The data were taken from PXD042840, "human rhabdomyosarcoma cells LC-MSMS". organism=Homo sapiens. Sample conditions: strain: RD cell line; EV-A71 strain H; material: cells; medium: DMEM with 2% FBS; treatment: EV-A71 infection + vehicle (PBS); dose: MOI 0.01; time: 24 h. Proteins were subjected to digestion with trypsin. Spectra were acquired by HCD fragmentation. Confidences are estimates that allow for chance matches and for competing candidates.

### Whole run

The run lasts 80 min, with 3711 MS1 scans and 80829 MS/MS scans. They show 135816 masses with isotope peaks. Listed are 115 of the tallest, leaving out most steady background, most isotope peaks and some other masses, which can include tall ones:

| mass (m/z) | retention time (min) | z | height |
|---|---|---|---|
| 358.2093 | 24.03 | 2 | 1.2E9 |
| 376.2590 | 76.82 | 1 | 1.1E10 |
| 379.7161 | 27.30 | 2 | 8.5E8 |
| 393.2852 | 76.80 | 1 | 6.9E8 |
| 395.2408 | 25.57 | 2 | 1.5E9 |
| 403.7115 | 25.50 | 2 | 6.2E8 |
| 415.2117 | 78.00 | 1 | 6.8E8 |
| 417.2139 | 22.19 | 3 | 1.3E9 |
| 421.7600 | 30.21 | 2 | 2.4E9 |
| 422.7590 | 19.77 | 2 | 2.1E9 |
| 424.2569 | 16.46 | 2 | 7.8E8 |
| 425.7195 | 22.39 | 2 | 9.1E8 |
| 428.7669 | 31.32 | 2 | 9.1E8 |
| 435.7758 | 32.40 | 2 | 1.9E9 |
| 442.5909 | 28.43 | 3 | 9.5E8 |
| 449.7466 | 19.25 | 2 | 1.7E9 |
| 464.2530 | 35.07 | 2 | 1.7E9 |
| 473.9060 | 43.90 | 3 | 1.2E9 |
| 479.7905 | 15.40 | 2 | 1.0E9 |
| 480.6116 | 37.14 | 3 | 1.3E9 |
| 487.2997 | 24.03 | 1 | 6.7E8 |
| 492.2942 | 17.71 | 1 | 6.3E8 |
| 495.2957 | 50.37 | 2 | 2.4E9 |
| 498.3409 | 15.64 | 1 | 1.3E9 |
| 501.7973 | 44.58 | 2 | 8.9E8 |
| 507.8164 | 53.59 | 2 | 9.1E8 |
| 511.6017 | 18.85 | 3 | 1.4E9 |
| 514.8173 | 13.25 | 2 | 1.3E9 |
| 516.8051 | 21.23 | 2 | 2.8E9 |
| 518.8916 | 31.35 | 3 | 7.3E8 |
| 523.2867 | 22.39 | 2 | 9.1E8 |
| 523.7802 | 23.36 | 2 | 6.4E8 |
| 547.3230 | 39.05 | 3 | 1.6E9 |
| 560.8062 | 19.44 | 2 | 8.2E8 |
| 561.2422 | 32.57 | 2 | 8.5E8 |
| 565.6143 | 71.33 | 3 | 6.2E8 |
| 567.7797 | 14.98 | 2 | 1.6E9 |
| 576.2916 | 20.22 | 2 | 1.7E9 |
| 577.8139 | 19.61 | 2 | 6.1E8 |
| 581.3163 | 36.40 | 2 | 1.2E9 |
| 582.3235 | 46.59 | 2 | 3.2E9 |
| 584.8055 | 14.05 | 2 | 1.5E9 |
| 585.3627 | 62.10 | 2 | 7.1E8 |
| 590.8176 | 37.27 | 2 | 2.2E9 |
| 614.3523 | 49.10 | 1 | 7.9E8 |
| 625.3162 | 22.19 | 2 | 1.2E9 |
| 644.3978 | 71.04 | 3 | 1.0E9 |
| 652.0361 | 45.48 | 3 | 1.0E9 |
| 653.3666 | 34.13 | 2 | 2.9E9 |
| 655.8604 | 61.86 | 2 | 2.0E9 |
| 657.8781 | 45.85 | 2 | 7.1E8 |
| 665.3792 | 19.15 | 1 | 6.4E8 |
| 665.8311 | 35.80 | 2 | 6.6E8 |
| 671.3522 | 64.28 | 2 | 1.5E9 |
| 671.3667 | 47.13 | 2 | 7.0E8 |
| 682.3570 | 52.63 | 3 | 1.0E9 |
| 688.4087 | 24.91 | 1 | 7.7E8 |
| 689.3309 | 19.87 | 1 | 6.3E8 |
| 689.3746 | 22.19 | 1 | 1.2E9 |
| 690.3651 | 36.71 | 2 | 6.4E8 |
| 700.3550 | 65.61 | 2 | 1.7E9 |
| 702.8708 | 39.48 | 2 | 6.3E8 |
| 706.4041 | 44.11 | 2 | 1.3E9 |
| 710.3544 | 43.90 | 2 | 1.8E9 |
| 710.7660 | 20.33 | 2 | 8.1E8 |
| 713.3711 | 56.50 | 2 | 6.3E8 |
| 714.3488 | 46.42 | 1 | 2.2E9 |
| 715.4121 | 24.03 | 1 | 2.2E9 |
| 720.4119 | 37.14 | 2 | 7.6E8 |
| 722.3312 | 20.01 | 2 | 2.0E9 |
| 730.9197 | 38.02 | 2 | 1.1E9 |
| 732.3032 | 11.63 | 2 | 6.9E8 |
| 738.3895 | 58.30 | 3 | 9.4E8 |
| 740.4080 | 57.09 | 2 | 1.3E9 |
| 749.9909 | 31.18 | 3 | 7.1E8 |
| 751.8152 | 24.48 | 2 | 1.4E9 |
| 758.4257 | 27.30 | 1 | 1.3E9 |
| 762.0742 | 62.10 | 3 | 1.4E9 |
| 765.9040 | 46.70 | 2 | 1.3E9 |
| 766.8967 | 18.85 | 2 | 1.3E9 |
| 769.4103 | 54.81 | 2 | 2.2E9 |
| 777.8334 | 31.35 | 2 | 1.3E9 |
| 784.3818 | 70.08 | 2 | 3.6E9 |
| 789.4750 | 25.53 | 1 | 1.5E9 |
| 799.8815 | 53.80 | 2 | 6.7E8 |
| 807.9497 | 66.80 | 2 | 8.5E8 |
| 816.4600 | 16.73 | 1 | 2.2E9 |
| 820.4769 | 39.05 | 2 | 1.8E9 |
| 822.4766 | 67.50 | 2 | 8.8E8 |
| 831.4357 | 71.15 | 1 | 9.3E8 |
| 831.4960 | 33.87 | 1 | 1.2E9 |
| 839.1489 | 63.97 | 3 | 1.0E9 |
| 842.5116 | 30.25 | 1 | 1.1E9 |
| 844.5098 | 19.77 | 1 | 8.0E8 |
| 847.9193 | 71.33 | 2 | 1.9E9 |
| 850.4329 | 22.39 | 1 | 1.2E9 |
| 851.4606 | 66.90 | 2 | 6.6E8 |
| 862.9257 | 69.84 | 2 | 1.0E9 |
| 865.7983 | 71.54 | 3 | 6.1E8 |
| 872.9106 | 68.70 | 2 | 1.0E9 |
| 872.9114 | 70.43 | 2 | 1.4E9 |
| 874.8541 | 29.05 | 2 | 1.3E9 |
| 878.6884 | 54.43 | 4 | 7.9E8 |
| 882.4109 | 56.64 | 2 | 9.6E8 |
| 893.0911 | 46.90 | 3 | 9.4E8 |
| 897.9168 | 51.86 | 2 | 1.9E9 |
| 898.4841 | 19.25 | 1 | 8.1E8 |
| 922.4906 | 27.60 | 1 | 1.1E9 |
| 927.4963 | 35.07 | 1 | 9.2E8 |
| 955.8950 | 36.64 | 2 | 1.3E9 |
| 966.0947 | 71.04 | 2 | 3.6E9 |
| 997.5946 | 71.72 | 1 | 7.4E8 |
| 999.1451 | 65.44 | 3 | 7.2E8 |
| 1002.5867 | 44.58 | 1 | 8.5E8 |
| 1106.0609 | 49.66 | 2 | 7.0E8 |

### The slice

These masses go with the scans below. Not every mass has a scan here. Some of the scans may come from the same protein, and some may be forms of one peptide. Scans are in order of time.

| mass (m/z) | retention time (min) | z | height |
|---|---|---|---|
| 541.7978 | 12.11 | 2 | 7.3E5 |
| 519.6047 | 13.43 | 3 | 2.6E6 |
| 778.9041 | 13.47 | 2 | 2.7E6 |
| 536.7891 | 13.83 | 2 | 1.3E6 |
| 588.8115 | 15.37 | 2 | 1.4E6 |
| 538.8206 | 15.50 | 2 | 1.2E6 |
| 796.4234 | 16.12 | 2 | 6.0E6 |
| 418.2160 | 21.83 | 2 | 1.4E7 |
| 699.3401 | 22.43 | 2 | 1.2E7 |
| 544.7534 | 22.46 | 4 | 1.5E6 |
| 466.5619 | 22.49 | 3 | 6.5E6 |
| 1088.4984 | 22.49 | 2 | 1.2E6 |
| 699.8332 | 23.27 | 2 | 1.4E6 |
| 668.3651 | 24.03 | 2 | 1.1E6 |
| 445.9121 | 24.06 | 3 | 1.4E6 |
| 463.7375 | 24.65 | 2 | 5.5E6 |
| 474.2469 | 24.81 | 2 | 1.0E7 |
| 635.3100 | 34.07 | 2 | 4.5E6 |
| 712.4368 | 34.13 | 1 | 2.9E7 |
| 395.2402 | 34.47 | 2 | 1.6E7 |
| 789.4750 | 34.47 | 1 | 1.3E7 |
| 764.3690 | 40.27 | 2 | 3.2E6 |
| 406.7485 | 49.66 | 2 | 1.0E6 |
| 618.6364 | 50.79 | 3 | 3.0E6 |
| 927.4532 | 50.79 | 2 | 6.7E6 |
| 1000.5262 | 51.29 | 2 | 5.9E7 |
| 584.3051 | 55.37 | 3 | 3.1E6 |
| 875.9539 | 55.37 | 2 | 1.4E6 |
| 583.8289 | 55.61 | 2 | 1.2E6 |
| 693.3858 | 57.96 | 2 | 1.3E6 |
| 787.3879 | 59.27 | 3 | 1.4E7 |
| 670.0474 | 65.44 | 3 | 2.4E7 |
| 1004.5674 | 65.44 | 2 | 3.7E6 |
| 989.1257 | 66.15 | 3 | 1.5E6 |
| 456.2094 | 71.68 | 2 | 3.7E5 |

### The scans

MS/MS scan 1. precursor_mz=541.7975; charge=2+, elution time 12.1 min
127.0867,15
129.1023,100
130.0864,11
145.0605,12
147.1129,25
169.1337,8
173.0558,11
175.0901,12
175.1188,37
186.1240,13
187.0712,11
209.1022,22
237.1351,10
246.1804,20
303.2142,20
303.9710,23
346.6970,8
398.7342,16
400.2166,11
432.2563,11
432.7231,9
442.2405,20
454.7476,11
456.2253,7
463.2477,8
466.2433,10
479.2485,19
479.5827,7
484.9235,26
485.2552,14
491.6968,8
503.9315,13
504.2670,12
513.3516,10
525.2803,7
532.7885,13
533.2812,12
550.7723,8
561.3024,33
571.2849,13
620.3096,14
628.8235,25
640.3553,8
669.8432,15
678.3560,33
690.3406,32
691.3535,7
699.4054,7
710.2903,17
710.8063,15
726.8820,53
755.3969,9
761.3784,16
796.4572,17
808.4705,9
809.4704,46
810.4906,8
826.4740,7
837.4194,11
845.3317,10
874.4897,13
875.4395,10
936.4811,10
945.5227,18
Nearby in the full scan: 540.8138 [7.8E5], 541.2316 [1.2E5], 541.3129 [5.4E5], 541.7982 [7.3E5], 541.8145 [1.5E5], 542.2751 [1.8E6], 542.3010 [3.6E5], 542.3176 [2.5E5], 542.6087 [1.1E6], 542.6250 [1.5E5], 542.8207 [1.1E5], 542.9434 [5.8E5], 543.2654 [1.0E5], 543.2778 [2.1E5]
Explained peaks: 147.1129 [y1]; 246.1804 [y2]; 504.2670 [y4]; 874.4897 [y7]; 945.5227 [y8]; 209.1022 [b2]; 466.2433 [b4]; 837.4194 [b7]; 936.4811 [b8]; 129.1023 [y1-H2O]; 130.0864 [y1-NH3]; 691.3535 [b6-NH3]; 532.7885 [p-H2O 2+]; 533.2812 [p-NH3 2+]
Candidates, best first:
- HAEKIEEVK (prob. 99%)

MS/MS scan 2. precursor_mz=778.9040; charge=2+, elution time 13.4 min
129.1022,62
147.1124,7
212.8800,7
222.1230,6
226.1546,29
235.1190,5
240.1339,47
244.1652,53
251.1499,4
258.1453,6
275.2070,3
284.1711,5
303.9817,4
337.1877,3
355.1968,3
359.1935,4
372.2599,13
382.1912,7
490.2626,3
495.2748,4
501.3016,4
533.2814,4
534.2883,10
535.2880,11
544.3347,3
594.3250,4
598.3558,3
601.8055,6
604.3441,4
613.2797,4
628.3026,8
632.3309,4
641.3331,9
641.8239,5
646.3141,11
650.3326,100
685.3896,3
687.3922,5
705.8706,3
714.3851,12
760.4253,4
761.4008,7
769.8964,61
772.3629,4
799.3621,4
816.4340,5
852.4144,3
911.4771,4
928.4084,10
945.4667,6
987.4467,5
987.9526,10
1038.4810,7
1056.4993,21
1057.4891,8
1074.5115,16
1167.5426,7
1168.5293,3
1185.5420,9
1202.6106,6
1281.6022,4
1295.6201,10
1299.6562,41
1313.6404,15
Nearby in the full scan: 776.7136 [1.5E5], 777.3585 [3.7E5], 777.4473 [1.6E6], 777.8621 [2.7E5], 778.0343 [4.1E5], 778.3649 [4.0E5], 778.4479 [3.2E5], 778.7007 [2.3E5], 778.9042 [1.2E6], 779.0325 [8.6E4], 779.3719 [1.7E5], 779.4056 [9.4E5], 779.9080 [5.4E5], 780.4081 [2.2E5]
Explained peaks: 147.1124 [y1]; 244.1652 [y2]; 372.2599 [y3]; 501.3016 [y4]; 816.4340 [y6]; 945.4667 [y7]; 1074.5115 [y8]; 1202.6106 [y9]; 601.8055 [y9 2+]; 1299.6562 [y10]; 650.3326 [y10 2+]; 714.3851 [y11 2+]; 258.1453 [b2]; 355.1968 [b3]; 1056.4993 [b8]; 1185.5420 [b9]; 1313.6404 [b10]; 129.1022 [y1-H2O]; 226.1546 [y2-H2O]; 1057.4891 [y8-NH3]; 641.3331 [y10-H2O 2+]; 641.8239 [y10-NH3 2+]; 705.8706 [y11-NH3 2+]; 240.1339 [b2-H2O]; 337.1877 [b3-H2O]; 594.3250 [b5-H2O]; 852.4144 [b7-H2O]; 1038.4810 [b8-H2O]; 1167.5426 [b9-H2O]; 1295.6201 [b10-H2O]; 769.8964 [p-H2O 2+]; 613.2797 [int. PKEEE]; 799.3621 [int. PKEEEW]
Candidates, best first:
- EKPKEEEWEKPK (prob. 99%)

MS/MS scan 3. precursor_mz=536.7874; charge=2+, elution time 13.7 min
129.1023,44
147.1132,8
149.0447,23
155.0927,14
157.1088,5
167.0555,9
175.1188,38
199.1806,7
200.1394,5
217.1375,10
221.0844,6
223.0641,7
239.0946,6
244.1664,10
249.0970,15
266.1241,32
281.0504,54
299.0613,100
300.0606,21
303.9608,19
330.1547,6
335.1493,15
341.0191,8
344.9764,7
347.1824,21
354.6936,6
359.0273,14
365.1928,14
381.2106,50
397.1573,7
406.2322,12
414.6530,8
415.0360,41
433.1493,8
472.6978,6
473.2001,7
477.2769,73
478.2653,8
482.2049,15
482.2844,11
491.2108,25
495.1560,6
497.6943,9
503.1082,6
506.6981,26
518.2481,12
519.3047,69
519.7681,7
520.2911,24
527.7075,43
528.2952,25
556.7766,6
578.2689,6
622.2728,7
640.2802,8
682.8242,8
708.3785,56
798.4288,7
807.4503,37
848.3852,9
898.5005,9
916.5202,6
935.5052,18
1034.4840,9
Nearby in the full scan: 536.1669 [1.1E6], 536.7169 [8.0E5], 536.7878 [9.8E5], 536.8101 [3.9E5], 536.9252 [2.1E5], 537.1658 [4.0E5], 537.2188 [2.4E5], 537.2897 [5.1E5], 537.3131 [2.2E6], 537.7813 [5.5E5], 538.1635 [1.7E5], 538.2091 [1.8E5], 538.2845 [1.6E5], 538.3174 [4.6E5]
Explained peaks: 175.1188 [y1]; 482.2844 [y4]; 708.3785 [y6]; 354.6936 [y6 2+]; 807.4503 [y7]; 935.5052 [y8]; 266.1241 [b2]; 365.1928 [b3]; 157.1088 [y1-H2O]; 249.0970 [b2-NH3]; 347.1824 [b3-H2O]
Candidates, best first:
- HQVPEGLHR (prob. 99%)

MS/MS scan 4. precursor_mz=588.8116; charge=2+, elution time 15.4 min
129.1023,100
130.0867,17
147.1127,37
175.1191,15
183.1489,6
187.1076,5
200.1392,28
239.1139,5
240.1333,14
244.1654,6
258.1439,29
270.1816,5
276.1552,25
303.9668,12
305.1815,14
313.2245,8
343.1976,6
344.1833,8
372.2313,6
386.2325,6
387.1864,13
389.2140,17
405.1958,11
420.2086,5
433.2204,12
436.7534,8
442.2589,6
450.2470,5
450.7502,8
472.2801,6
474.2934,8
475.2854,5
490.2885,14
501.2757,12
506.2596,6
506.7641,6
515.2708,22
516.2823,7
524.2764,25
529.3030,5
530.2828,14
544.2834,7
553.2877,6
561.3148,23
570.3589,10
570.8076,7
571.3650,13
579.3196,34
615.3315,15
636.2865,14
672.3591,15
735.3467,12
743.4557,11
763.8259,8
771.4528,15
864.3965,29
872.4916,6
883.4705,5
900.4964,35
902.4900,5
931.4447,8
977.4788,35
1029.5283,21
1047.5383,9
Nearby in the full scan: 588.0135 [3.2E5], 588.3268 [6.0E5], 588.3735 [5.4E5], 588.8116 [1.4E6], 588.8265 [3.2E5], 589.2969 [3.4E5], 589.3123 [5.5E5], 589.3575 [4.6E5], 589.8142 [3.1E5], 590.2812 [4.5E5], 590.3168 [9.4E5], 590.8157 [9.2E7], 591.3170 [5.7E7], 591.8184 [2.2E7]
Explained peaks: 147.1127 [y1]; 305.1815 [y3]; 420.2086 [y4]; 636.2865 [y6]; 735.3467 [y7]; 864.3965 [y8]; 977.4788 [y9]; 553.2877 [y10 2+]; 200.1392 [b2]; 313.2245 [b3]; 442.2589 [b4]; 129.1023 [y1-H2O]; 130.0867 [y1-NH3]; 544.2834 [y10-H2O 2+]
Candidates, best first:
- AKIEVSEDGTK (prob. 99%)
Looks chimeric with: RFEKPLEEK (2+), giving 276.1552 [y2]; 405.1958 [y3]; 433.2204 [b3]; 561.3148 [b4]; 615.3315 [y5]; 771.4528 [b6]; 900.4964 [b7]

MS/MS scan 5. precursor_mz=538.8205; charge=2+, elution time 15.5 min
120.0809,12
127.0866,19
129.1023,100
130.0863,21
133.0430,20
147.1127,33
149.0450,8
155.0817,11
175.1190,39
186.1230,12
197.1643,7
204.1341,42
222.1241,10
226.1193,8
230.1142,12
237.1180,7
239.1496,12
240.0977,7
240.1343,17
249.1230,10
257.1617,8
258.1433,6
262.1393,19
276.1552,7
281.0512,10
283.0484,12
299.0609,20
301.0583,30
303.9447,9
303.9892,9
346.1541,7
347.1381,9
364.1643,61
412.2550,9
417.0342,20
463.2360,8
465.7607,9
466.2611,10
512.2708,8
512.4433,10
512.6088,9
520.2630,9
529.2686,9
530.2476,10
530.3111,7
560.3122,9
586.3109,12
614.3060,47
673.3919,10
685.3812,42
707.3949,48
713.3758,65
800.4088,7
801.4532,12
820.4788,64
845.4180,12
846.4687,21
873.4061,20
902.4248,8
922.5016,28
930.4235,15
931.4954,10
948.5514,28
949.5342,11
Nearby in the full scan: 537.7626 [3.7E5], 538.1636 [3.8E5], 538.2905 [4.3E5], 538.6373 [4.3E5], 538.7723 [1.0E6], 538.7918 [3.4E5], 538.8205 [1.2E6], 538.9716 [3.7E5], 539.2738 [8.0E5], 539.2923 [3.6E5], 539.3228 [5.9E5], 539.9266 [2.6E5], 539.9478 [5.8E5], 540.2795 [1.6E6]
Explained peaks: 175.1190 [y1]; 707.3949 [y6]; 820.4788 [y7]; 257.1617 [b2]; 520.2630 [y4-NH3]; 466.2611 [y8-NH3 2+]; 239.1496 [b2-H2O]; 240.1343 [b2-NH3]; 530.3111 [p-NH3 2+]; 412.2550 [int. QLGL]
Candidates, best first:
- KQLGLPHQR (prob. 99%)

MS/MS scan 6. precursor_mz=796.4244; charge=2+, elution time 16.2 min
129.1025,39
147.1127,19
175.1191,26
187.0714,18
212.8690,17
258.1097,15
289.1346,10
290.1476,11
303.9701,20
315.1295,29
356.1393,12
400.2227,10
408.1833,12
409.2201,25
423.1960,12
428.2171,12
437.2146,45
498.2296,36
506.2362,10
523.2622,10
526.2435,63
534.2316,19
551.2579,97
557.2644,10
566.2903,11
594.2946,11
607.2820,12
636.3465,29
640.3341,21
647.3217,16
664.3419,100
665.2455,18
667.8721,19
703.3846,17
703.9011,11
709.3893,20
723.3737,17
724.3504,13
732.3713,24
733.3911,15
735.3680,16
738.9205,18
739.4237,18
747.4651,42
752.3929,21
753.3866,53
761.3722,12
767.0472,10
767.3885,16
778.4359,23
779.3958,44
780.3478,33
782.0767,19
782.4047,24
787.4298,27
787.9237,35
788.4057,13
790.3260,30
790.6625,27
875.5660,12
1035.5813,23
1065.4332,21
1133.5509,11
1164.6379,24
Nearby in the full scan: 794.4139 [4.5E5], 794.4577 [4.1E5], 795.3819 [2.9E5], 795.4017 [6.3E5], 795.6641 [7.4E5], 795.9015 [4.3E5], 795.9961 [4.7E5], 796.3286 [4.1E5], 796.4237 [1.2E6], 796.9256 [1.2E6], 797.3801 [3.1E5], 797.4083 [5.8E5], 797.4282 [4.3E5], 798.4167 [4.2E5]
Explained peaks: 147.1127 [y1]; 747.4651 [y6]; 875.5660 [y7]; 1035.5813 [y8]; 1164.6379 [y9]; 667.8721 [y11 2+]; 703.3846 [y12 2+]; 738.9205 [y13 2+]; 187.0714 [b2]; 258.1097 [b3]; 315.1295 [b4]; 428.2171 [b5]; 557.2644 [b6]; 423.1960 [b8 2+]; 723.3737 [b13 2+]; 129.1025 [y1-H2O]; 400.2227 [a5]; 787.4298 [p-H2O 2+]; 787.9237 [p-NH3 2+]; 739.4237 [y13 2+ iso1]
Candidates, best first:
- DAAGLEC[Carbamidomethyl]KPRPLHK (prob. 99%)

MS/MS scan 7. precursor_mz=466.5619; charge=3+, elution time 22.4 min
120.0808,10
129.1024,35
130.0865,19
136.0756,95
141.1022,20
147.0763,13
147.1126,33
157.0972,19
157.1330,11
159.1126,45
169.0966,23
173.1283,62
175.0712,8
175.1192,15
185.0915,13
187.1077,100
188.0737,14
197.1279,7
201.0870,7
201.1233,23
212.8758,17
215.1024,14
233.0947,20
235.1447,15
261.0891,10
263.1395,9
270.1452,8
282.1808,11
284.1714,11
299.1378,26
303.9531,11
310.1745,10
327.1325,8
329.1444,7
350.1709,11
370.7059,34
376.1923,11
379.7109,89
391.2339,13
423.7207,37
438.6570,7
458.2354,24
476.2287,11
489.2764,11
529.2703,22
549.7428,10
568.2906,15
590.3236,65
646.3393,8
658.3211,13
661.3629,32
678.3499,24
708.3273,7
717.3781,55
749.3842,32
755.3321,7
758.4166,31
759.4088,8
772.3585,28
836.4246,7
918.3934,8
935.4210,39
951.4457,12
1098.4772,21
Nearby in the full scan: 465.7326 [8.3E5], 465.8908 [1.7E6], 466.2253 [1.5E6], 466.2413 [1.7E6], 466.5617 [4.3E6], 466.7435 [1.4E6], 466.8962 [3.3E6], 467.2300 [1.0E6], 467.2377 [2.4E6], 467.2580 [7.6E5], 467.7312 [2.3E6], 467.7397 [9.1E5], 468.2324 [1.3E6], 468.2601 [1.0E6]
Explained peaks: 147.1126 [y1]; 284.1714 [y2]; 458.2354 [y4]; 529.2703 [y5]; 658.3211 [y6]; 772.3585 [y7]; 935.4210 [y8]; 1098.4772 [y9]; 549.7428 [y9 2+]; 201.1233 [b2]; 129.1024 [y1-H2O]; 130.0865 [y1-NH3]; 755.3321 [y7-NH3]; 918.3934 [y8-NH3]; 282.1808 [b3-H2O]; 173.1283 [a2]; 350.1709 [int. SVY]; 136.0756 [immonium Y]
Candidates, best first:
- ISVYYNEASSHK (prob. 99%)

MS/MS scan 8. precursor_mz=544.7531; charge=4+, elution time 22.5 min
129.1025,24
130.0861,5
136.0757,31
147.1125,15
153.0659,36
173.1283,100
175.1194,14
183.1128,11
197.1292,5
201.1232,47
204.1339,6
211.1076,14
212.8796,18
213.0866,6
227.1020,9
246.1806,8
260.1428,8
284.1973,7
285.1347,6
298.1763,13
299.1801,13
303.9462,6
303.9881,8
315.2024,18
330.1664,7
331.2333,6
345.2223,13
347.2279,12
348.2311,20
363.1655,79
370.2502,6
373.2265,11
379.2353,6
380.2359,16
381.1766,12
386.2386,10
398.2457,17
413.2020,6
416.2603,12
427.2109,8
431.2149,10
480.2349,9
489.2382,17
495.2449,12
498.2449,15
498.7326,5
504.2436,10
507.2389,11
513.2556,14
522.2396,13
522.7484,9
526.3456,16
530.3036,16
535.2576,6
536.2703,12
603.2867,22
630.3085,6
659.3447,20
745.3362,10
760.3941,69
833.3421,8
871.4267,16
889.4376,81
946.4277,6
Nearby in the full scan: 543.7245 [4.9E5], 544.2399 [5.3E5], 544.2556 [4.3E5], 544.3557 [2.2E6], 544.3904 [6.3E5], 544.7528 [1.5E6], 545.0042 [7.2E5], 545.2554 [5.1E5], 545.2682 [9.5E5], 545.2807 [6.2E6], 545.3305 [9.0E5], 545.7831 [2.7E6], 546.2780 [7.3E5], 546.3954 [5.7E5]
Explained peaks: 147.1125 [y1]; 315.2024 [y3]; 386.2386 [y4]; 630.3085 [y6]; 745.3362 [y7]; 260.1428 [b2]; 373.2265 [b3]; 603.2867 [b11 2+]; 129.1025 [y1-H2O]; 130.0861 [y1-NH3]; 201.1232 [y2-NH3]; 298.1763 [y3-NH3]
Candidates, best first:
- MKLPEHPEGGEPEDDEAPAK (prob. 90%)
Looks chimeric with: SLETENAGLR (2+), giving 175.1194 [y1]; 330.1664 [b3]; 345.2223 [y3]; 416.2603 [y4]; 431.2149 [b4]; 530.3036 [y5]; 659.3447 [y6]; 760.3941 [y7]; 889.4376 [y8]

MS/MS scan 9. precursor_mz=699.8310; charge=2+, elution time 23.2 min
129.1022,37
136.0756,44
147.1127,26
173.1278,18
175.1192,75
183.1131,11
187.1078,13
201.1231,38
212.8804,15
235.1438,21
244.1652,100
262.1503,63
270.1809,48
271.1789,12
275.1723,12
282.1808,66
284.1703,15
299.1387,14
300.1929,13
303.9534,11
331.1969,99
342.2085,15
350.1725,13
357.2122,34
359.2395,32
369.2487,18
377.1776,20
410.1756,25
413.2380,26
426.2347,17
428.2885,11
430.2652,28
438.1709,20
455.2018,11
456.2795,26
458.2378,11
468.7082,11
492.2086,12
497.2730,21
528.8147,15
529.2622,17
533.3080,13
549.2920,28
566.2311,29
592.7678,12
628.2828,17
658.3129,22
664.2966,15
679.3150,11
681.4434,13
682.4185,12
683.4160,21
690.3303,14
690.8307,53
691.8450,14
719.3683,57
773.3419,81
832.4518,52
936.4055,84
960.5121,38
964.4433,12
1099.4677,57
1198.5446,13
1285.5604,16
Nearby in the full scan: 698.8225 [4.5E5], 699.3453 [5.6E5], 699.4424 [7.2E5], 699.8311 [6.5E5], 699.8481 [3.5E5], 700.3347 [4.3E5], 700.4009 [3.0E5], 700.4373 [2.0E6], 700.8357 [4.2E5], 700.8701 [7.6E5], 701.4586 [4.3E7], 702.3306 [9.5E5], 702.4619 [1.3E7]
Relative to scan 7, this peptide measures about 0.98 Da heavier. Shared peaks include that scan's b2, y1, y2, y4 and y6. Shifted by that mass: that scan's y7 to 773.3419, y8 to 936.4055, y9 to 1099.4677.
Explained peaks: 147.1127 [y1]; 284.1703 [y2]; 458.2378 [y4]; 658.3129 [y6]; 773.3419 [y7]; 936.4055 [y8]; 468.7082 [y8 2+]; 1099.4677 [y9]; 1198.5446 [y10]; 1285.5604 [y11]; 201.1231 [b2]; 300.1929 [b3]; 129.1022 [y1-H2O]; 183.1131 [b2-H2O]; 282.1808 [b3-H2O]; 173.1278 [a2]; 690.8307 [p-H2O 2+]; 350.1725 [int. SVY]; 136.0756 [immonium Y]
Candidates, best first:
- ISVYYN[Deamidated]EASSHK (prob. 99%)

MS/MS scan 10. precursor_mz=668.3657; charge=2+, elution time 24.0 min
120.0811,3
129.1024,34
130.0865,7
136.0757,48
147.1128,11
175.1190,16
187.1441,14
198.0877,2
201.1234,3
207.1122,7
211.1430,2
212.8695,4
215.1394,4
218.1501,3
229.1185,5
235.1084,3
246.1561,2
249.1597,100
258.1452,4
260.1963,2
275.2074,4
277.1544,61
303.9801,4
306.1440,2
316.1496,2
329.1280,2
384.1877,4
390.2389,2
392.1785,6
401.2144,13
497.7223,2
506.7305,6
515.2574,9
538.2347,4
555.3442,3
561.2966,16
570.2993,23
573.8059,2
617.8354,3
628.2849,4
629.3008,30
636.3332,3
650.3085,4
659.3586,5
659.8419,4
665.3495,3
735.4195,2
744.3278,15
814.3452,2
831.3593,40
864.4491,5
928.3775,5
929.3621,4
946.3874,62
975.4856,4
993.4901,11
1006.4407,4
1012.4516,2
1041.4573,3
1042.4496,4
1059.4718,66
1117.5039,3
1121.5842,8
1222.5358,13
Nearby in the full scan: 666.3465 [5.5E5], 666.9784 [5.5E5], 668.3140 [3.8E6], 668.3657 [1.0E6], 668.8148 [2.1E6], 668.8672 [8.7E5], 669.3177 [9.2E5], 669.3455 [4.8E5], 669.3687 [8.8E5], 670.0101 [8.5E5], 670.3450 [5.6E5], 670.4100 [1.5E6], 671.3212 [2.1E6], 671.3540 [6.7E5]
Explained peaks: 147.1128 [y1]; 275.2074 [y2]; 864.4491 [y7]; 993.4901 [y8]; 1121.5842 [y9]; 561.2966 [y9 2+]; 617.8354 [y10 2+]; 215.1394 [b2]; 129.1024 [y1-H2O]; 130.0865 [y1-NH3]; 975.4856 [y8-H2O]; 187.1441 [a2]; 659.3586 [p-H2O 2+]
Candidates, best first:
- TLKEEMESLKK (prob. 90%)

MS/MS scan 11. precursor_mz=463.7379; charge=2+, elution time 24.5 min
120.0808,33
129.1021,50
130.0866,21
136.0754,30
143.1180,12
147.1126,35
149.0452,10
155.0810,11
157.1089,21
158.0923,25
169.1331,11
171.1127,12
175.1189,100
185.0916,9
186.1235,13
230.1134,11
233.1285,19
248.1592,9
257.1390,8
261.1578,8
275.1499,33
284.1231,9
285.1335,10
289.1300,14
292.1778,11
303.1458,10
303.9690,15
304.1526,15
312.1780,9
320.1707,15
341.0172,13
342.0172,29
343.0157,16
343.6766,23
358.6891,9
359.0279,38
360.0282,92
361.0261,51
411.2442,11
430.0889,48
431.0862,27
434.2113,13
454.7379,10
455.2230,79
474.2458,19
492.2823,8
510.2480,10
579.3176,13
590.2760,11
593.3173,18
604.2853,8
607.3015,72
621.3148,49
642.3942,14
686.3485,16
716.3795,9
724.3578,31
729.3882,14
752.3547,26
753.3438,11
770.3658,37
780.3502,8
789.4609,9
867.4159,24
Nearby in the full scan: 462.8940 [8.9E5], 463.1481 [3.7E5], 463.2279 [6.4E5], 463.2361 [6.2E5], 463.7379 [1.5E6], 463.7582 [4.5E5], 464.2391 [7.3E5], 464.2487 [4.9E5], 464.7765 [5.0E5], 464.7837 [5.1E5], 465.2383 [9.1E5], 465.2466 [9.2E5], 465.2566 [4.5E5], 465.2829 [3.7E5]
Explained peaks: 175.1189 [y1]; 510.2480 [y4]; 607.3015 [y5]; 304.1526 [y5 2+]; 770.3658 [y6]; 320.1707 [b2]; 474.2458 [b4]; 621.3148 [b5]; 752.3547 [b6]; 157.1089 [y1-H2O]; 158.0923 [y1-NH3]; 289.1300 [y2-NH3]; 590.2760 [y5-NH3]; 753.3438 [y6-NH3]; 303.1458 [b2-NH3]; 604.2853 [b5-NH3]; 292.1778 [a2]; 593.3173 [a5]; 724.3578 [a6]; 455.2230 [p-NH3 2+]; 155.0810 [int. PG]; 120.0808 [immonium F]; 136.0754 [immonium Y]
Candidates, best first:
- RYPGFMR (prob. 99%)

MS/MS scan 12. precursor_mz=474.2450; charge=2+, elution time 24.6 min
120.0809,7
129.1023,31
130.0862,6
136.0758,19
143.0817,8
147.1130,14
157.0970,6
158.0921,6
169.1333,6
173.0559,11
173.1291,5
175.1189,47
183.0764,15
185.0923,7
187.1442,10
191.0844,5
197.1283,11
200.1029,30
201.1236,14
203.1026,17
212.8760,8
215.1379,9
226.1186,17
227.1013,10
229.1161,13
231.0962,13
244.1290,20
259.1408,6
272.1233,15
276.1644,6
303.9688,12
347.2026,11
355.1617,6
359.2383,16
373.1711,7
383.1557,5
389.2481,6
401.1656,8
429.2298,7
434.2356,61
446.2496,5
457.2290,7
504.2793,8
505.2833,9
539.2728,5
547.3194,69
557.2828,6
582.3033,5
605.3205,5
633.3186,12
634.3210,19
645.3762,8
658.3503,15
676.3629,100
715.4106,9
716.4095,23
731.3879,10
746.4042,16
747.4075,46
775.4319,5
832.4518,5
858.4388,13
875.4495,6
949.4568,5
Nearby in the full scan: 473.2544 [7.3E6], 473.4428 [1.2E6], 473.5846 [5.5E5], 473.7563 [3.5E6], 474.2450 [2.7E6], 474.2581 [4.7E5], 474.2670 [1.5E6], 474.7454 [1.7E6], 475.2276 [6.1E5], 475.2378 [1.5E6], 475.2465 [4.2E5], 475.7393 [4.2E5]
Explained peaks: 175.1189 [y1]; 276.1644 [y2]; 347.2026 [y3]; 434.2356 [y4]; 547.3194 [y5]; 676.3629 [y6]; 775.4319 [y7]; 832.4518 [y8]; 173.0559 [b2]; 272.1233 [b3]; 401.1656 [b4]; 158.0921 [y1-NH3]; 259.1408 [y2-NH3]; 658.3503 [y6-H2O]; 383.1557 [b4-H2O]; 244.1290 [a3]; 373.1711 [a4]; 129.1023 [int. GV-CO]; 157.0970 [int. GV]; 173.1291 [int. LS-CO]; 201.1236 [int. LS]; 229.1161 [int. VE]
Candidates, best first:
- N[Deamidated]GVELSATR (prob. 99%)

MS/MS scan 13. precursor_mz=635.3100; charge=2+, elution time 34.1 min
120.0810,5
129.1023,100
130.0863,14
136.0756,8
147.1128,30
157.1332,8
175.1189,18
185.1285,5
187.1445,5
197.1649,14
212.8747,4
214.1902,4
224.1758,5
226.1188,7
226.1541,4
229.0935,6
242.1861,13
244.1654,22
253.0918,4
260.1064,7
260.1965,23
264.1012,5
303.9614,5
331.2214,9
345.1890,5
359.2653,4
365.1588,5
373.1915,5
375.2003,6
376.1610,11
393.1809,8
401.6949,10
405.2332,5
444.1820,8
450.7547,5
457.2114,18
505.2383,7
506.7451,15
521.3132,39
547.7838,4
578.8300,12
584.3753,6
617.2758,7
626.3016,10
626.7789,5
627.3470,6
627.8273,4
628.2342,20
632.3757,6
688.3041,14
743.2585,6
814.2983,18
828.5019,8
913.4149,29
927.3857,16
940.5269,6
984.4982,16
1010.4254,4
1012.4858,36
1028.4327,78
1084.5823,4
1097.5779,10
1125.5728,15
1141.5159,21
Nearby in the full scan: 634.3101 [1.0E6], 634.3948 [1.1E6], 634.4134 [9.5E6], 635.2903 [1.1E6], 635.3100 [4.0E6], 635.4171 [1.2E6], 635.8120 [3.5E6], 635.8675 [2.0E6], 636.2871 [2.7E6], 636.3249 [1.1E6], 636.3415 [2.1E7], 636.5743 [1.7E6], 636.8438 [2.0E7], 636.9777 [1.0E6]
Explained peaks: 743.2585 [y6]; 814.2983 [y7]; 927.3857 [y8]; 1028.4327 [y9]; 1141.5159 [y10]; 242.1861 [b2]; 505.2383 [b9 2+]; 1010.4254 [y9-H2O]; 224.1758 [b2-H2O]; 214.1902 [a2]; 626.3016 [p-H2O 2+]
Candidates, best first:
- KITIADC[Carbamidomethyl]GQLE + a sodium ion in place of a proton (+21.982 Da) (site open) (prob. 90%)

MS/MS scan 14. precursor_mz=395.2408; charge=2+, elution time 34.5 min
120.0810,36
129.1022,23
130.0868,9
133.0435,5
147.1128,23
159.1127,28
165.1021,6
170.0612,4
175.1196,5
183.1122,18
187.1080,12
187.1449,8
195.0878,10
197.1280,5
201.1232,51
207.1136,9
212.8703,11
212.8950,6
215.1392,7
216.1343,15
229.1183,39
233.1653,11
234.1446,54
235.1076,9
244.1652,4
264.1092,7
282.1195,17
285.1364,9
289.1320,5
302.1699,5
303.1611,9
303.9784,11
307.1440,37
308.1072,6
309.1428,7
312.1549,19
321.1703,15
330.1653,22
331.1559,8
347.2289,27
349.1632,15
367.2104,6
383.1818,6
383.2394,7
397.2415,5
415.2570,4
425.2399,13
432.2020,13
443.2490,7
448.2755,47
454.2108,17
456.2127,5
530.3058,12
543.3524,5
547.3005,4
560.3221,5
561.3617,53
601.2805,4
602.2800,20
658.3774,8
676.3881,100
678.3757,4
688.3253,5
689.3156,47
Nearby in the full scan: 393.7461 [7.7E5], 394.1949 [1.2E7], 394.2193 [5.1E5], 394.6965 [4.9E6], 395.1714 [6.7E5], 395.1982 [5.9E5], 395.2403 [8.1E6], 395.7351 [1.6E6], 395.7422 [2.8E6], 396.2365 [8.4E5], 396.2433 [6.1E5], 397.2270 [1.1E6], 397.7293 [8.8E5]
Explained peaks: 147.1128 [y1]; 234.1446 [y2]; 347.2289 [y3]; 561.3617 [y5]; 676.3881 [y6]; 229.1183 [b2]; 330.1653 [b3]; 443.2490 [b4]; 129.1022 [y1-H2O]; 130.0868 [y1-NH3]; 216.1343 [y2-H2O]; 543.3524 [y5-H2O]; 658.3774 [y6-H2O]; 312.1549 [b3-H2O]; 425.2399 [b4-H2O]; 201.1232 [a2]; 302.1699 [a3]; 415.2570 [a4]; 187.1449 [int. TI-CO]; 197.1280 [int. TI-H2O]; 215.1392 [int. TI]
Candidates, best first:
- LDTIISK (prob. 98%)

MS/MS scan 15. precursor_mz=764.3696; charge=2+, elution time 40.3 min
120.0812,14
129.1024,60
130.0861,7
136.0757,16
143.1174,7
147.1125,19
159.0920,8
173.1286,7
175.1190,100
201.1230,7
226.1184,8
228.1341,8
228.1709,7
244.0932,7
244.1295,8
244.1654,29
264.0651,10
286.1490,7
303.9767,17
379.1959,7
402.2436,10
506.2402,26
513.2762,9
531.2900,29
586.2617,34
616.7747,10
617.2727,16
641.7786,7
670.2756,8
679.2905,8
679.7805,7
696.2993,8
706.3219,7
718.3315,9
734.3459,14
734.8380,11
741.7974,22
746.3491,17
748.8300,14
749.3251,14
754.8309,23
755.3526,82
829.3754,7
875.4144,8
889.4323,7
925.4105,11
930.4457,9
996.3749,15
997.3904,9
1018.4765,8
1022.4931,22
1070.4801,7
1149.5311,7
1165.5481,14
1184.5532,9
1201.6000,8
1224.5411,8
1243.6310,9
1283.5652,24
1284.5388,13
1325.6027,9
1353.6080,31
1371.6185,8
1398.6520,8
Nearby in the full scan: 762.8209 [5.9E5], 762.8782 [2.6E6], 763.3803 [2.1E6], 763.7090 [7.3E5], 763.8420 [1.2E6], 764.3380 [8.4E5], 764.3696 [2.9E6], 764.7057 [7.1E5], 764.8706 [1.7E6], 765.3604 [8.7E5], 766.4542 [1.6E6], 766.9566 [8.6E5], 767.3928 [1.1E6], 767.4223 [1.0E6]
Explained peaks: 175.1190 [y1]; 506.2402 [y4]; 734.3459 [y6]; 1149.5311 [y10]; 228.1709 [b2]; 379.1959 [b3]; 1022.4931 [b9]; 1353.6080 [b12]; 286.1490 [y2-H2O]; 617.2727 [y5-H2O]; 641.7786 [y11-H2O 2+]; 706.3219 [y12-NH3 2+]; 755.3526 [p-H2O 2+]
Candidates, best first:
- VKEGMNIVEAMER plus a sodium ion in place of a proton (+21.982 Da), site not determined (prob. 40%)

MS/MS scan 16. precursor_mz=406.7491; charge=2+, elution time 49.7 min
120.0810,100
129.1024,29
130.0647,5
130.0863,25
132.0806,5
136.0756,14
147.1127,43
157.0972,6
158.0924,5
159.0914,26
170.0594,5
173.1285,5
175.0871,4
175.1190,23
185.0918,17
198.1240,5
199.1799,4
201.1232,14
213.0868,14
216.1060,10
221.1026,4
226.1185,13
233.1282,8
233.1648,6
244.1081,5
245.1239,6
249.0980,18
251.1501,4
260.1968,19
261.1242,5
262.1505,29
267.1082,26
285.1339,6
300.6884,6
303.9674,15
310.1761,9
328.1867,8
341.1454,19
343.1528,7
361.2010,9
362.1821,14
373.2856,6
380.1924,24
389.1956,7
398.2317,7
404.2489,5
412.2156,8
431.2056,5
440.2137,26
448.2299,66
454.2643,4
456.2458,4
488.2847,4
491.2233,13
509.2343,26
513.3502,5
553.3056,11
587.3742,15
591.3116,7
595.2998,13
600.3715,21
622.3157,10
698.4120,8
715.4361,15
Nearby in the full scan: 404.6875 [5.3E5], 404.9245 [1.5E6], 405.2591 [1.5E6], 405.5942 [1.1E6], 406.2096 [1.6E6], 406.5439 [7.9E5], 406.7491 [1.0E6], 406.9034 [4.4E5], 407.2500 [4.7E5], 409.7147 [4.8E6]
Explained peaks: 147.1127 [y1]; 260.1968 [y2]; 587.3742 [y5]; 715.4361 [y6]; 226.1185 [b2]; 341.1454 [b3]; 440.2137 [b4]; 129.1024 [y1-H2O]; 130.0863 [y1-NH3]; 698.4120 [y6-NH3]; 198.1240 [a2]; 412.2156 [a4]; 398.2317 [p-NH3 2+]; 328.1867 [int. DVI]; 456.2458 [int. QDVI]
Candidates, best first:
- PQDVILK (prob. 85%)
- PVQDLIK (prob. 10%)

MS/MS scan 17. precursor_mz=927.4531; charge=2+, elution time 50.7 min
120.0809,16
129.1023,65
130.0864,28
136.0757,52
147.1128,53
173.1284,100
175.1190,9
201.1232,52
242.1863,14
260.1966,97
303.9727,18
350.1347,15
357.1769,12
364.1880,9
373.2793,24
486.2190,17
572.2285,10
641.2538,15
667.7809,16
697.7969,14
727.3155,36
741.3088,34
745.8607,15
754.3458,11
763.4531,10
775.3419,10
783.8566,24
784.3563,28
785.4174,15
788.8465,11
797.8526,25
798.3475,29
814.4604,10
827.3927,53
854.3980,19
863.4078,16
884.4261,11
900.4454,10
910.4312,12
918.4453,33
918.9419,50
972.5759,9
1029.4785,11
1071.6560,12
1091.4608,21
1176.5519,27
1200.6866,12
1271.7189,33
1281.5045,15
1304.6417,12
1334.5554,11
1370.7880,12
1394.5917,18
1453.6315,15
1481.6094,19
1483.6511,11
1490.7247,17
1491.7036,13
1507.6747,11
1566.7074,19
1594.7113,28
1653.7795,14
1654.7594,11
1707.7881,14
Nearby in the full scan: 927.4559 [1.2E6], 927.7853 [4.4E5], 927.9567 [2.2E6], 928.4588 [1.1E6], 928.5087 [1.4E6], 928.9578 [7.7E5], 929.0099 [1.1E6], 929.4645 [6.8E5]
Explained peaks: 147.1128 [y1]; 260.1966 [y2]; 373.2793 [y3]; 785.4174 [y6]; 900.4454 [y7]; 1029.4785 [y8]; 1176.5519 [y9]; 1304.6417 [y10]; 1490.7247 [y12]; 745.8607 [y12 2+]; 1653.7795 [y13]; 827.3927 [y13 2+]; 201.1232 [b2]; 364.1880 [b3]; 1334.5554 [b11]; 667.7809 [b11 2+]; 1481.6094 [b12]; 741.3088 [b12 2+]; 1594.7113 [b13]; 797.8526 [b13 2+]; 1707.7881 [b14]; 854.3980 [b14 2+]; 129.1023 [y1-H2O]; 130.0864 [y1-NH3]; 242.1863 [y2-H2O]; 788.8465 [b13-H2O 2+]; 173.1284 [a2]; 1453.6315 [a12]; 1566.7074 [a13]; 918.4453 [p-H2O 2+]; 918.9419 [p-NH3 2+]; 350.1347 [int. YGE]; 120.0809 [immonium F]; 136.0757 [immonium Y]; 798.3475 [b13 2+ iso1]
Candidates, best first:
- SIYGEKFEDENFILK + a sodium ion in place of a proton (+21.982 Da) (site open) (prob. 90%)

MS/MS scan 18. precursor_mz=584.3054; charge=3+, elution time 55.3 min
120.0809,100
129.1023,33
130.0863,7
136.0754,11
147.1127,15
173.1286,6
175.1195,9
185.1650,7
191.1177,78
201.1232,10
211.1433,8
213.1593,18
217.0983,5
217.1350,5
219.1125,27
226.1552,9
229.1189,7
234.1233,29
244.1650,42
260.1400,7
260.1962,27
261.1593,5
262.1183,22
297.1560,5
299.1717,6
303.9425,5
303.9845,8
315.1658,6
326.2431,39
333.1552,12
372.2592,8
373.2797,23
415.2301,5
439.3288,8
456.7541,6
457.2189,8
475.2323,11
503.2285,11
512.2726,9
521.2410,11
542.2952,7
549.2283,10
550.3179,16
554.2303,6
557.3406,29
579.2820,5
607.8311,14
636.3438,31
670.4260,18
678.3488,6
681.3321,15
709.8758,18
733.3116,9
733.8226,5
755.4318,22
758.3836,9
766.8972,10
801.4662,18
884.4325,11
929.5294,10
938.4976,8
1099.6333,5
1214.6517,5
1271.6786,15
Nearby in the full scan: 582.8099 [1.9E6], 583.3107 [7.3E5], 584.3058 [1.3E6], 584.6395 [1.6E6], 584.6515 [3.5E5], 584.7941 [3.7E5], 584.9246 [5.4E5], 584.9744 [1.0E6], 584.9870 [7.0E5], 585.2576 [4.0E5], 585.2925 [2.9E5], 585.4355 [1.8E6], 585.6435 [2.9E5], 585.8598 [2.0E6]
Explained peaks: 147.1127 [y1]; 244.1650 [y2]; 372.2592 [y3]; 557.3406 [y5]; 670.4260 [y6]; 801.4662 [y7]; 929.5294 [y8]; 1099.6333 [y10]; 550.3179 [y10 2+]; 1214.6517 [y11]; 607.8311 [y11 2+]; 1271.6786 [y12]; 636.3438 [y12 2+]; 709.8758 [y13 2+]; 766.8972 [y14 2+]; 219.1125 [b2]; 333.1552 [b3]; 129.1023 [y1-H2O]; 130.0863 [y1-NH3]; 226.1552 [y2-H2O]; 456.7541 [y8-NH3 2+]; 758.3836 [y14-NH3 2+]; 191.1177 [a2]; 234.1233 [int. FN-CO]; 262.1183 [int. FN]; 299.1717 [int. GLQ]; 120.0809 [immonium F]
Candidates, best first:
- AFNFGN[Deamidated]GLQMLGQKPK (prob. 99%)

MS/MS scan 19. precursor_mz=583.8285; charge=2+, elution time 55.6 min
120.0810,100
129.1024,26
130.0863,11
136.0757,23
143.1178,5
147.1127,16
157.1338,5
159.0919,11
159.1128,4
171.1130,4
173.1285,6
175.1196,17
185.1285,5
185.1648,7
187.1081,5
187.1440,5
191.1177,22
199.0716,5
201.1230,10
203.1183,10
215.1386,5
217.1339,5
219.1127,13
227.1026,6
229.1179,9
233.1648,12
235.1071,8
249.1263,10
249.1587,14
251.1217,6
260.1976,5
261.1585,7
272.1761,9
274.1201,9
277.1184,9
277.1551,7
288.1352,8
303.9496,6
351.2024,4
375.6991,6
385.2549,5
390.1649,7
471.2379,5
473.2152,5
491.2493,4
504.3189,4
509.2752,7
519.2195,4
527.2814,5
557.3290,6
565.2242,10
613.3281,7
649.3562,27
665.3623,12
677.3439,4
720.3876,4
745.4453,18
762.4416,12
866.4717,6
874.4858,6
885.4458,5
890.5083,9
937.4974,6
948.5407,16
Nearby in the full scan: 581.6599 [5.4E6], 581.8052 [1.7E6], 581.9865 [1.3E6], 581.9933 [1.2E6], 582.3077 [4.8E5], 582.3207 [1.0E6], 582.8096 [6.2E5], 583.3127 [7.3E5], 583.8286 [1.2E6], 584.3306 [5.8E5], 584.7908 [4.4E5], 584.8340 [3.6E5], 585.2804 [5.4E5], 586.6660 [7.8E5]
Explained peaks: 147.1127 [y1]; 260.1976 [y2]; 649.3562 [y5]; 762.4416 [y6]; 948.5407 [y8]; 219.1127 [b2]; 129.1024 [y1-H2O]; 130.0863 [y1-NH3]; 288.1352 [b3-H2O]; 191.1177 [a2]; 390.1649 [int. PEY]; 120.0810 [immonium F]; 136.0757 [immonium Y]
Candidates, best first:
- FASVLPEYLK (prob. 99%)

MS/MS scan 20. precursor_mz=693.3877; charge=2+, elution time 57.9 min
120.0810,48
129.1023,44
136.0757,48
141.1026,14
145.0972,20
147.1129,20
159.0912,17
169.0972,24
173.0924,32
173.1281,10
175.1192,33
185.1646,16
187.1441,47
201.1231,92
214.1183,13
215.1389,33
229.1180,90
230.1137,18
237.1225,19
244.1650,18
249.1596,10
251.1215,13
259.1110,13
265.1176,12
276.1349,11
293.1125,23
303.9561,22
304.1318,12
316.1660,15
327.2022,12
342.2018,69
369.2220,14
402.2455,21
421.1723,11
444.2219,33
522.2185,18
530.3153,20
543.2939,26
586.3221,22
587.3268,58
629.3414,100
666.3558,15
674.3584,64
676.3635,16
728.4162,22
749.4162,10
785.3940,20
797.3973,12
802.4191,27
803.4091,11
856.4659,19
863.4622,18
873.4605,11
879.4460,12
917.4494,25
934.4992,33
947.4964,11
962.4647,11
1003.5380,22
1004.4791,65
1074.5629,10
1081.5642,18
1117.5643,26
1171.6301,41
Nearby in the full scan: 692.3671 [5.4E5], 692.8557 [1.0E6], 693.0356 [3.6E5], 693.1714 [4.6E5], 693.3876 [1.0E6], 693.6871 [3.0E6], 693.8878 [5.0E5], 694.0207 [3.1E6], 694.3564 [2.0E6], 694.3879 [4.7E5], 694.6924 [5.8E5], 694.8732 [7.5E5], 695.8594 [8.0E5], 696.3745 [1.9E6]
Explained peaks: 175.1192 [y1]; 369.2220 [y3]; 629.3414 [y5]; 728.4162 [y6]; 856.4659 [y7]; 1003.5380 [y8]; 1074.5629 [y9]; 1171.6301 [y10]; 586.3221 [y10 2+]; 215.1389 [b2]; 187.1441 [a2]; 316.1660 [int. PAF]; 444.2219 [int. PAFQ]; 543.2939 [int. PAFQV]; 120.0810 [immonium F]; 136.0757 [immonium Y]
Candidates, best first:
- TLPAFQVPYPPR (prob. 99%)
Looks chimeric with: DLLVTGAYEISDQSGGAGGLR (3+), giving 229.1180 [b2]; 342.2018 [b3]; 402.2455 [y4]; 587.3268 [y7]; 674.3584 [y8]; 802.4191 [y9]; 917.4494 [y10]; 1004.4791 [y11]; 1117.5643 [y12]

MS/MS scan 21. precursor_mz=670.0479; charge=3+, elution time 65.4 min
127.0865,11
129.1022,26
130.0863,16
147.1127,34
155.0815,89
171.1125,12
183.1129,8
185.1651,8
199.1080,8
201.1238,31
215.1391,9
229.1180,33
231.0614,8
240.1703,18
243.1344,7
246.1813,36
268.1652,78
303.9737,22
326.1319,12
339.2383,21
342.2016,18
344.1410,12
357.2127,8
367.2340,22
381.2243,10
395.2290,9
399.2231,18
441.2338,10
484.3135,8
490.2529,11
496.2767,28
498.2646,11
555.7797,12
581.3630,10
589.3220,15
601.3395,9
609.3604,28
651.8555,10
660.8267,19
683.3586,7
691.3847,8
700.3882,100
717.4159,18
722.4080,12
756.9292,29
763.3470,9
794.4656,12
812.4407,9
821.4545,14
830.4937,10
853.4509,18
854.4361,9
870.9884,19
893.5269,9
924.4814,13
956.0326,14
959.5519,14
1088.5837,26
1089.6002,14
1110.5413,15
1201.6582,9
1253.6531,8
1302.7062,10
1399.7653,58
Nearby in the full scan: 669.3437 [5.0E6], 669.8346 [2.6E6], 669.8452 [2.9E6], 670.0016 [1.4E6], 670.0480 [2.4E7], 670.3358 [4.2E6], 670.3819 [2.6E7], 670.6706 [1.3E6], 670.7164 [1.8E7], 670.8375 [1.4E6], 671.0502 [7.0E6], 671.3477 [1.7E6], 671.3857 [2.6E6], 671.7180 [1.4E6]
Explained peaks: 147.1127 [y1]; 246.1813 [y2]; 490.2529 [y4]; 589.3220 [y5]; 717.4159 [y6]; 830.4937 [y7]; 959.5519 [y8]; 1088.5837 [y9]; 1201.6582 [y10]; 601.3395 [y10 2+]; 1302.7062 [y11]; 651.8555 [y11 2+]; 1399.7653 [y12]; 700.3882 [y12 2+]; 756.9292 [y13 2+]; 821.4545 [y14 2+]; 870.9884 [y15 2+]; 956.0326 [y17 2+]; 155.0815 [b2]; 268.1652 [b3]; 367.2340 [b4]; 496.2767 [b5]; 609.3604 [b6]; 129.1022 [y1-H2O]; 130.0863 [y1-NH3]; 357.2127 [y3-H2O]; 691.3847 [y12-H2O 2+]; 812.4407 [y14-H2O 2+]; 127.0865 [a2]; 240.1703 [a3]; 339.2383 [a4]; 581.3630 [a6]; 171.1125 [int. GI]; 199.1080 [int. PT]; 201.1238 [int. VE-CO]; 215.1391 [int. TL]; 229.1180 [int. VE]; 243.1344 [int. EL]; 342.2016 [int. IVE]; 399.2231 [int. GIVE]; 441.2338 [int. ELPT]; 683.3586 [int. PTLEEL]
Candidates, best first:
- PGIVELPTLEELKVDEVK (prob. 99%)

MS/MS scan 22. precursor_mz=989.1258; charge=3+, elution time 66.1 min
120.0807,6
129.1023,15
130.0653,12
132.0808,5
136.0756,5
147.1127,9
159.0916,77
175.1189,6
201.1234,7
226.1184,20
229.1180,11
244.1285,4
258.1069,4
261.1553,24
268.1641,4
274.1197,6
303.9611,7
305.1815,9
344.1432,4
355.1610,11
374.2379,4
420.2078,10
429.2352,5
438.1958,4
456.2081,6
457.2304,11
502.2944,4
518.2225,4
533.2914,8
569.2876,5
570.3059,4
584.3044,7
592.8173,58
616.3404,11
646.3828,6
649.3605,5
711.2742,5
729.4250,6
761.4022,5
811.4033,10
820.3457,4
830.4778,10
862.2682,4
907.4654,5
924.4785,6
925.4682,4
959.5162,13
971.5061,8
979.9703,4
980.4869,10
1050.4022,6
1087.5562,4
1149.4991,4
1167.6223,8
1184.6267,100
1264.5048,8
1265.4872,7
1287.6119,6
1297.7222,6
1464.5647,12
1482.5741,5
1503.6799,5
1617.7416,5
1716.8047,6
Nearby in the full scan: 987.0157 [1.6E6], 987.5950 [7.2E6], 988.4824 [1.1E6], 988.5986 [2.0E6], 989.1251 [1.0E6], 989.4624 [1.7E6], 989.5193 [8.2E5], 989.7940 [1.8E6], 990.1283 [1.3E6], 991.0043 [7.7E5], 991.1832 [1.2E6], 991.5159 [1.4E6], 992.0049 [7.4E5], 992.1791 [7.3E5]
Explained peaks: 147.1127 [y1]; 261.1553 [y2]; 374.2379 [y3]; 502.2944 [y4]; 616.3404 [y5]; 729.4250 [y6]; 830.4778 [y7]; 959.5162 [y8]; 1184.6267 [y10]; 592.8173 [y10 2+]; 1297.7222 [y11]; 649.3605 [y11 2+]; 229.1180 [b2]; 518.2225 [b5]; 820.3457 [b8]; 1050.4022 [b10]; 1264.5048 [b12]; 1482.5741 [b14]; 129.1023 [y1-H2O]; 244.1285 [y2-NH3]; 584.3044 [y10-NH3 2+]; 1464.5647 [b14-H2O]; 201.1234 [a2]; 226.1184 [int. PQ]; 258.1069 [int. QE]; 274.1197 [int. SW]; 355.1610 [int. PQE]; 456.2081 [int. PQET]; 159.0916 [immonium W]
Candidates, best first:
- VEMGTSSQN[Deamidated]DVDMSWIPQETLNQINK (prob. 95%)

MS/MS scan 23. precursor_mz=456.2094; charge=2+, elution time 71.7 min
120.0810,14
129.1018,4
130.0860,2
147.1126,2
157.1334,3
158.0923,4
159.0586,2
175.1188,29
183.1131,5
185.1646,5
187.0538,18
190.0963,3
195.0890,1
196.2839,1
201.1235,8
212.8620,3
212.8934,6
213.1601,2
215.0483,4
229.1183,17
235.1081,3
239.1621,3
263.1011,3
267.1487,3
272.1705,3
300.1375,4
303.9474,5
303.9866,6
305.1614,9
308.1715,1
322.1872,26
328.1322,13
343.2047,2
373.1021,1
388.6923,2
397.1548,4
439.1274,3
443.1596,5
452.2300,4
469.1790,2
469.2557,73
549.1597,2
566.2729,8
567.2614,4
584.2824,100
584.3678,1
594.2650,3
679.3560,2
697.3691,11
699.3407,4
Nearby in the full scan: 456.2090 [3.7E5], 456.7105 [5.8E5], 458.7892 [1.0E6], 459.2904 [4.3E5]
Explained peaks: 175.1188 [y1]; 322.1872 [y2]; 469.2557 [y3]; 584.2824 [y4]; 697.3691 [y5]; 215.0483 [b2]; 328.1322 [b3]; 443.1596 [b4]; 158.0923 [y1-NH3]; 305.1614 [y2-NH3]; 452.2300 [y3-NH3]; 566.2729 [y4-H2O]; 567.2614 [y4-NH3]; 679.3560 [y5-H2O]; 187.0538 [a2]; 300.1375 [a3]; 201.1235 [int. LD-CO]; 229.1183 [int. LD]; 235.1081 [int. DF-CO]; 263.1011 [int. DF]; 120.0810 [immonium F]
Candidates, best first:
- C[Pyro-carbamidomethyl]ALDFFR (prob. 75%)

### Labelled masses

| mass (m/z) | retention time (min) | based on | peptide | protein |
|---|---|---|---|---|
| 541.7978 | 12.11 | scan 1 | HAEKIEEVK | SRRT |
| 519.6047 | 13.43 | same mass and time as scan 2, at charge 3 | EKPKEEEWEKPK | SRRT |
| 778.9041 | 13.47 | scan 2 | EKPKEEEWEKPK | SRRT |
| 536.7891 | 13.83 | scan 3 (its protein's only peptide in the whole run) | HQVPEGLHR | CDH15 (rests on one peptide) |
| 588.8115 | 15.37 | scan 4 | AKIEVSEDGTK | SERPINE2 |
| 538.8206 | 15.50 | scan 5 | KQLGLPHQR | DDX27 |
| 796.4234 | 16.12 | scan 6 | DAAGLEC[Carbamidomethyl]KPRPLHK | SRRT |
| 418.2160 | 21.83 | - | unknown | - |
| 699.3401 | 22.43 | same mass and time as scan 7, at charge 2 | ISVYYNEASSHK | TUBB3 |
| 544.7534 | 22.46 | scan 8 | MKLPEHPEGGEPEDDEAPAK | LYAR |
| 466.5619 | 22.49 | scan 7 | ISVYYNEASSHK | TUBB3 |
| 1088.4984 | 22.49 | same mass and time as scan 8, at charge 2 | MKLPEHPEGGEPEDDEAPAK | LYAR |
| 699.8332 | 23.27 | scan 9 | ISVYYN[Deamidated]EASSHK | TUBB3 |
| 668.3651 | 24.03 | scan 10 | TLKEEMESLKK | CTTNBP2NL |
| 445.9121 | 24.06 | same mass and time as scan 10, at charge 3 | TLKEEMESLKK | CTTNBP2NL |
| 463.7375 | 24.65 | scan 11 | RYPGFMR | SRRT |
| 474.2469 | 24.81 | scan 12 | N[Deamidated]GVELSATR | NPTN |
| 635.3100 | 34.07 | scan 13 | KITIADC[Carbamidomethyl]GQLE with a sodium ion in place of a proton (+21.982 Da); the site is not settled | PPIA |
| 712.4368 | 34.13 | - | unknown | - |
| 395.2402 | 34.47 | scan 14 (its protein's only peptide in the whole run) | LDTIISK | STPG1 (rests on one peptide) |
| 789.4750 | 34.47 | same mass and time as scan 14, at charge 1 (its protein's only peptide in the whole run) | LDTIISK | STPG1 (rests on one peptide) |
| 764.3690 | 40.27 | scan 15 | VKEGMNIVEAMER with a sodium ion in place of a proton (+21.982 Da) (unlocalised) (only a guess) | PPIA, if the peptide is right |
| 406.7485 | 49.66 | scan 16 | PQDVILK | DDX27 |
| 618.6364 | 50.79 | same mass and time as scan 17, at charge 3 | SIYGEKFEDENFILK and a sodium ion in place of a proton (+21.982 Da), position not fixed by the fragments | PPIA |
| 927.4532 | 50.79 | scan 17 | SIYGEKFEDENFILK plus a sodium ion in place of a proton (+21.982 Da), site not determined | PPIA |
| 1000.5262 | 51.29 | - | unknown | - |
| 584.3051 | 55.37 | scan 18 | AFNFGN[Deamidated]GLQMLGQKPK | ACSL3 |
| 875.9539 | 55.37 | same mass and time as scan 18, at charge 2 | AFNFGN[Deamidated]GLQMLGQKPK | ACSL3 |
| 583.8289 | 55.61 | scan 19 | FASVLPEYLK | NCAPG2 |
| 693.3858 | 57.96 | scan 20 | TLPAFQVPYPPR | P3H4 |
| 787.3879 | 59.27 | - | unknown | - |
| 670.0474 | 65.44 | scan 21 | PGIVELPTLEELKVDEVK | NDUFA8 |
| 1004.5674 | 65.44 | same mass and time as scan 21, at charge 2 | PGIVELPTLEELKVDEVK | NDUFA8 |
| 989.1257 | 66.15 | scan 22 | VEMGTSSQN[Deamidated]DVDMSWIPQETLNQINK | SSR1 |
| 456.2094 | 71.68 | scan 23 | C[Pyro-carbamidomethyl]ALDFFR (uncertain) | NDUFA8, if the peptide is right |

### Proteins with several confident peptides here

- Scans 1, 2, 6 and 11: 4 peptides of Serrate RNA effector molecule homolog (SRRT, Q9BXP5). These scans cover residues 394-419, 443-449 and 736-744 of its 876 residues.
- Scans 5 and 16: 2 peptides of Probable ATP-dependent RNA helicase DDX27 (DDX27, Q96GQ7). These scans cover residues 561-567 and 742-750 of its 765 residues.
- Scans 13 and 17: 2 peptides of Peptidyl-prolyl cis-trans isomerase A (PPIA, P62937). These scans cover residues 77-91 and 155-165 of its 165 residues. Scan 15 may belong here too.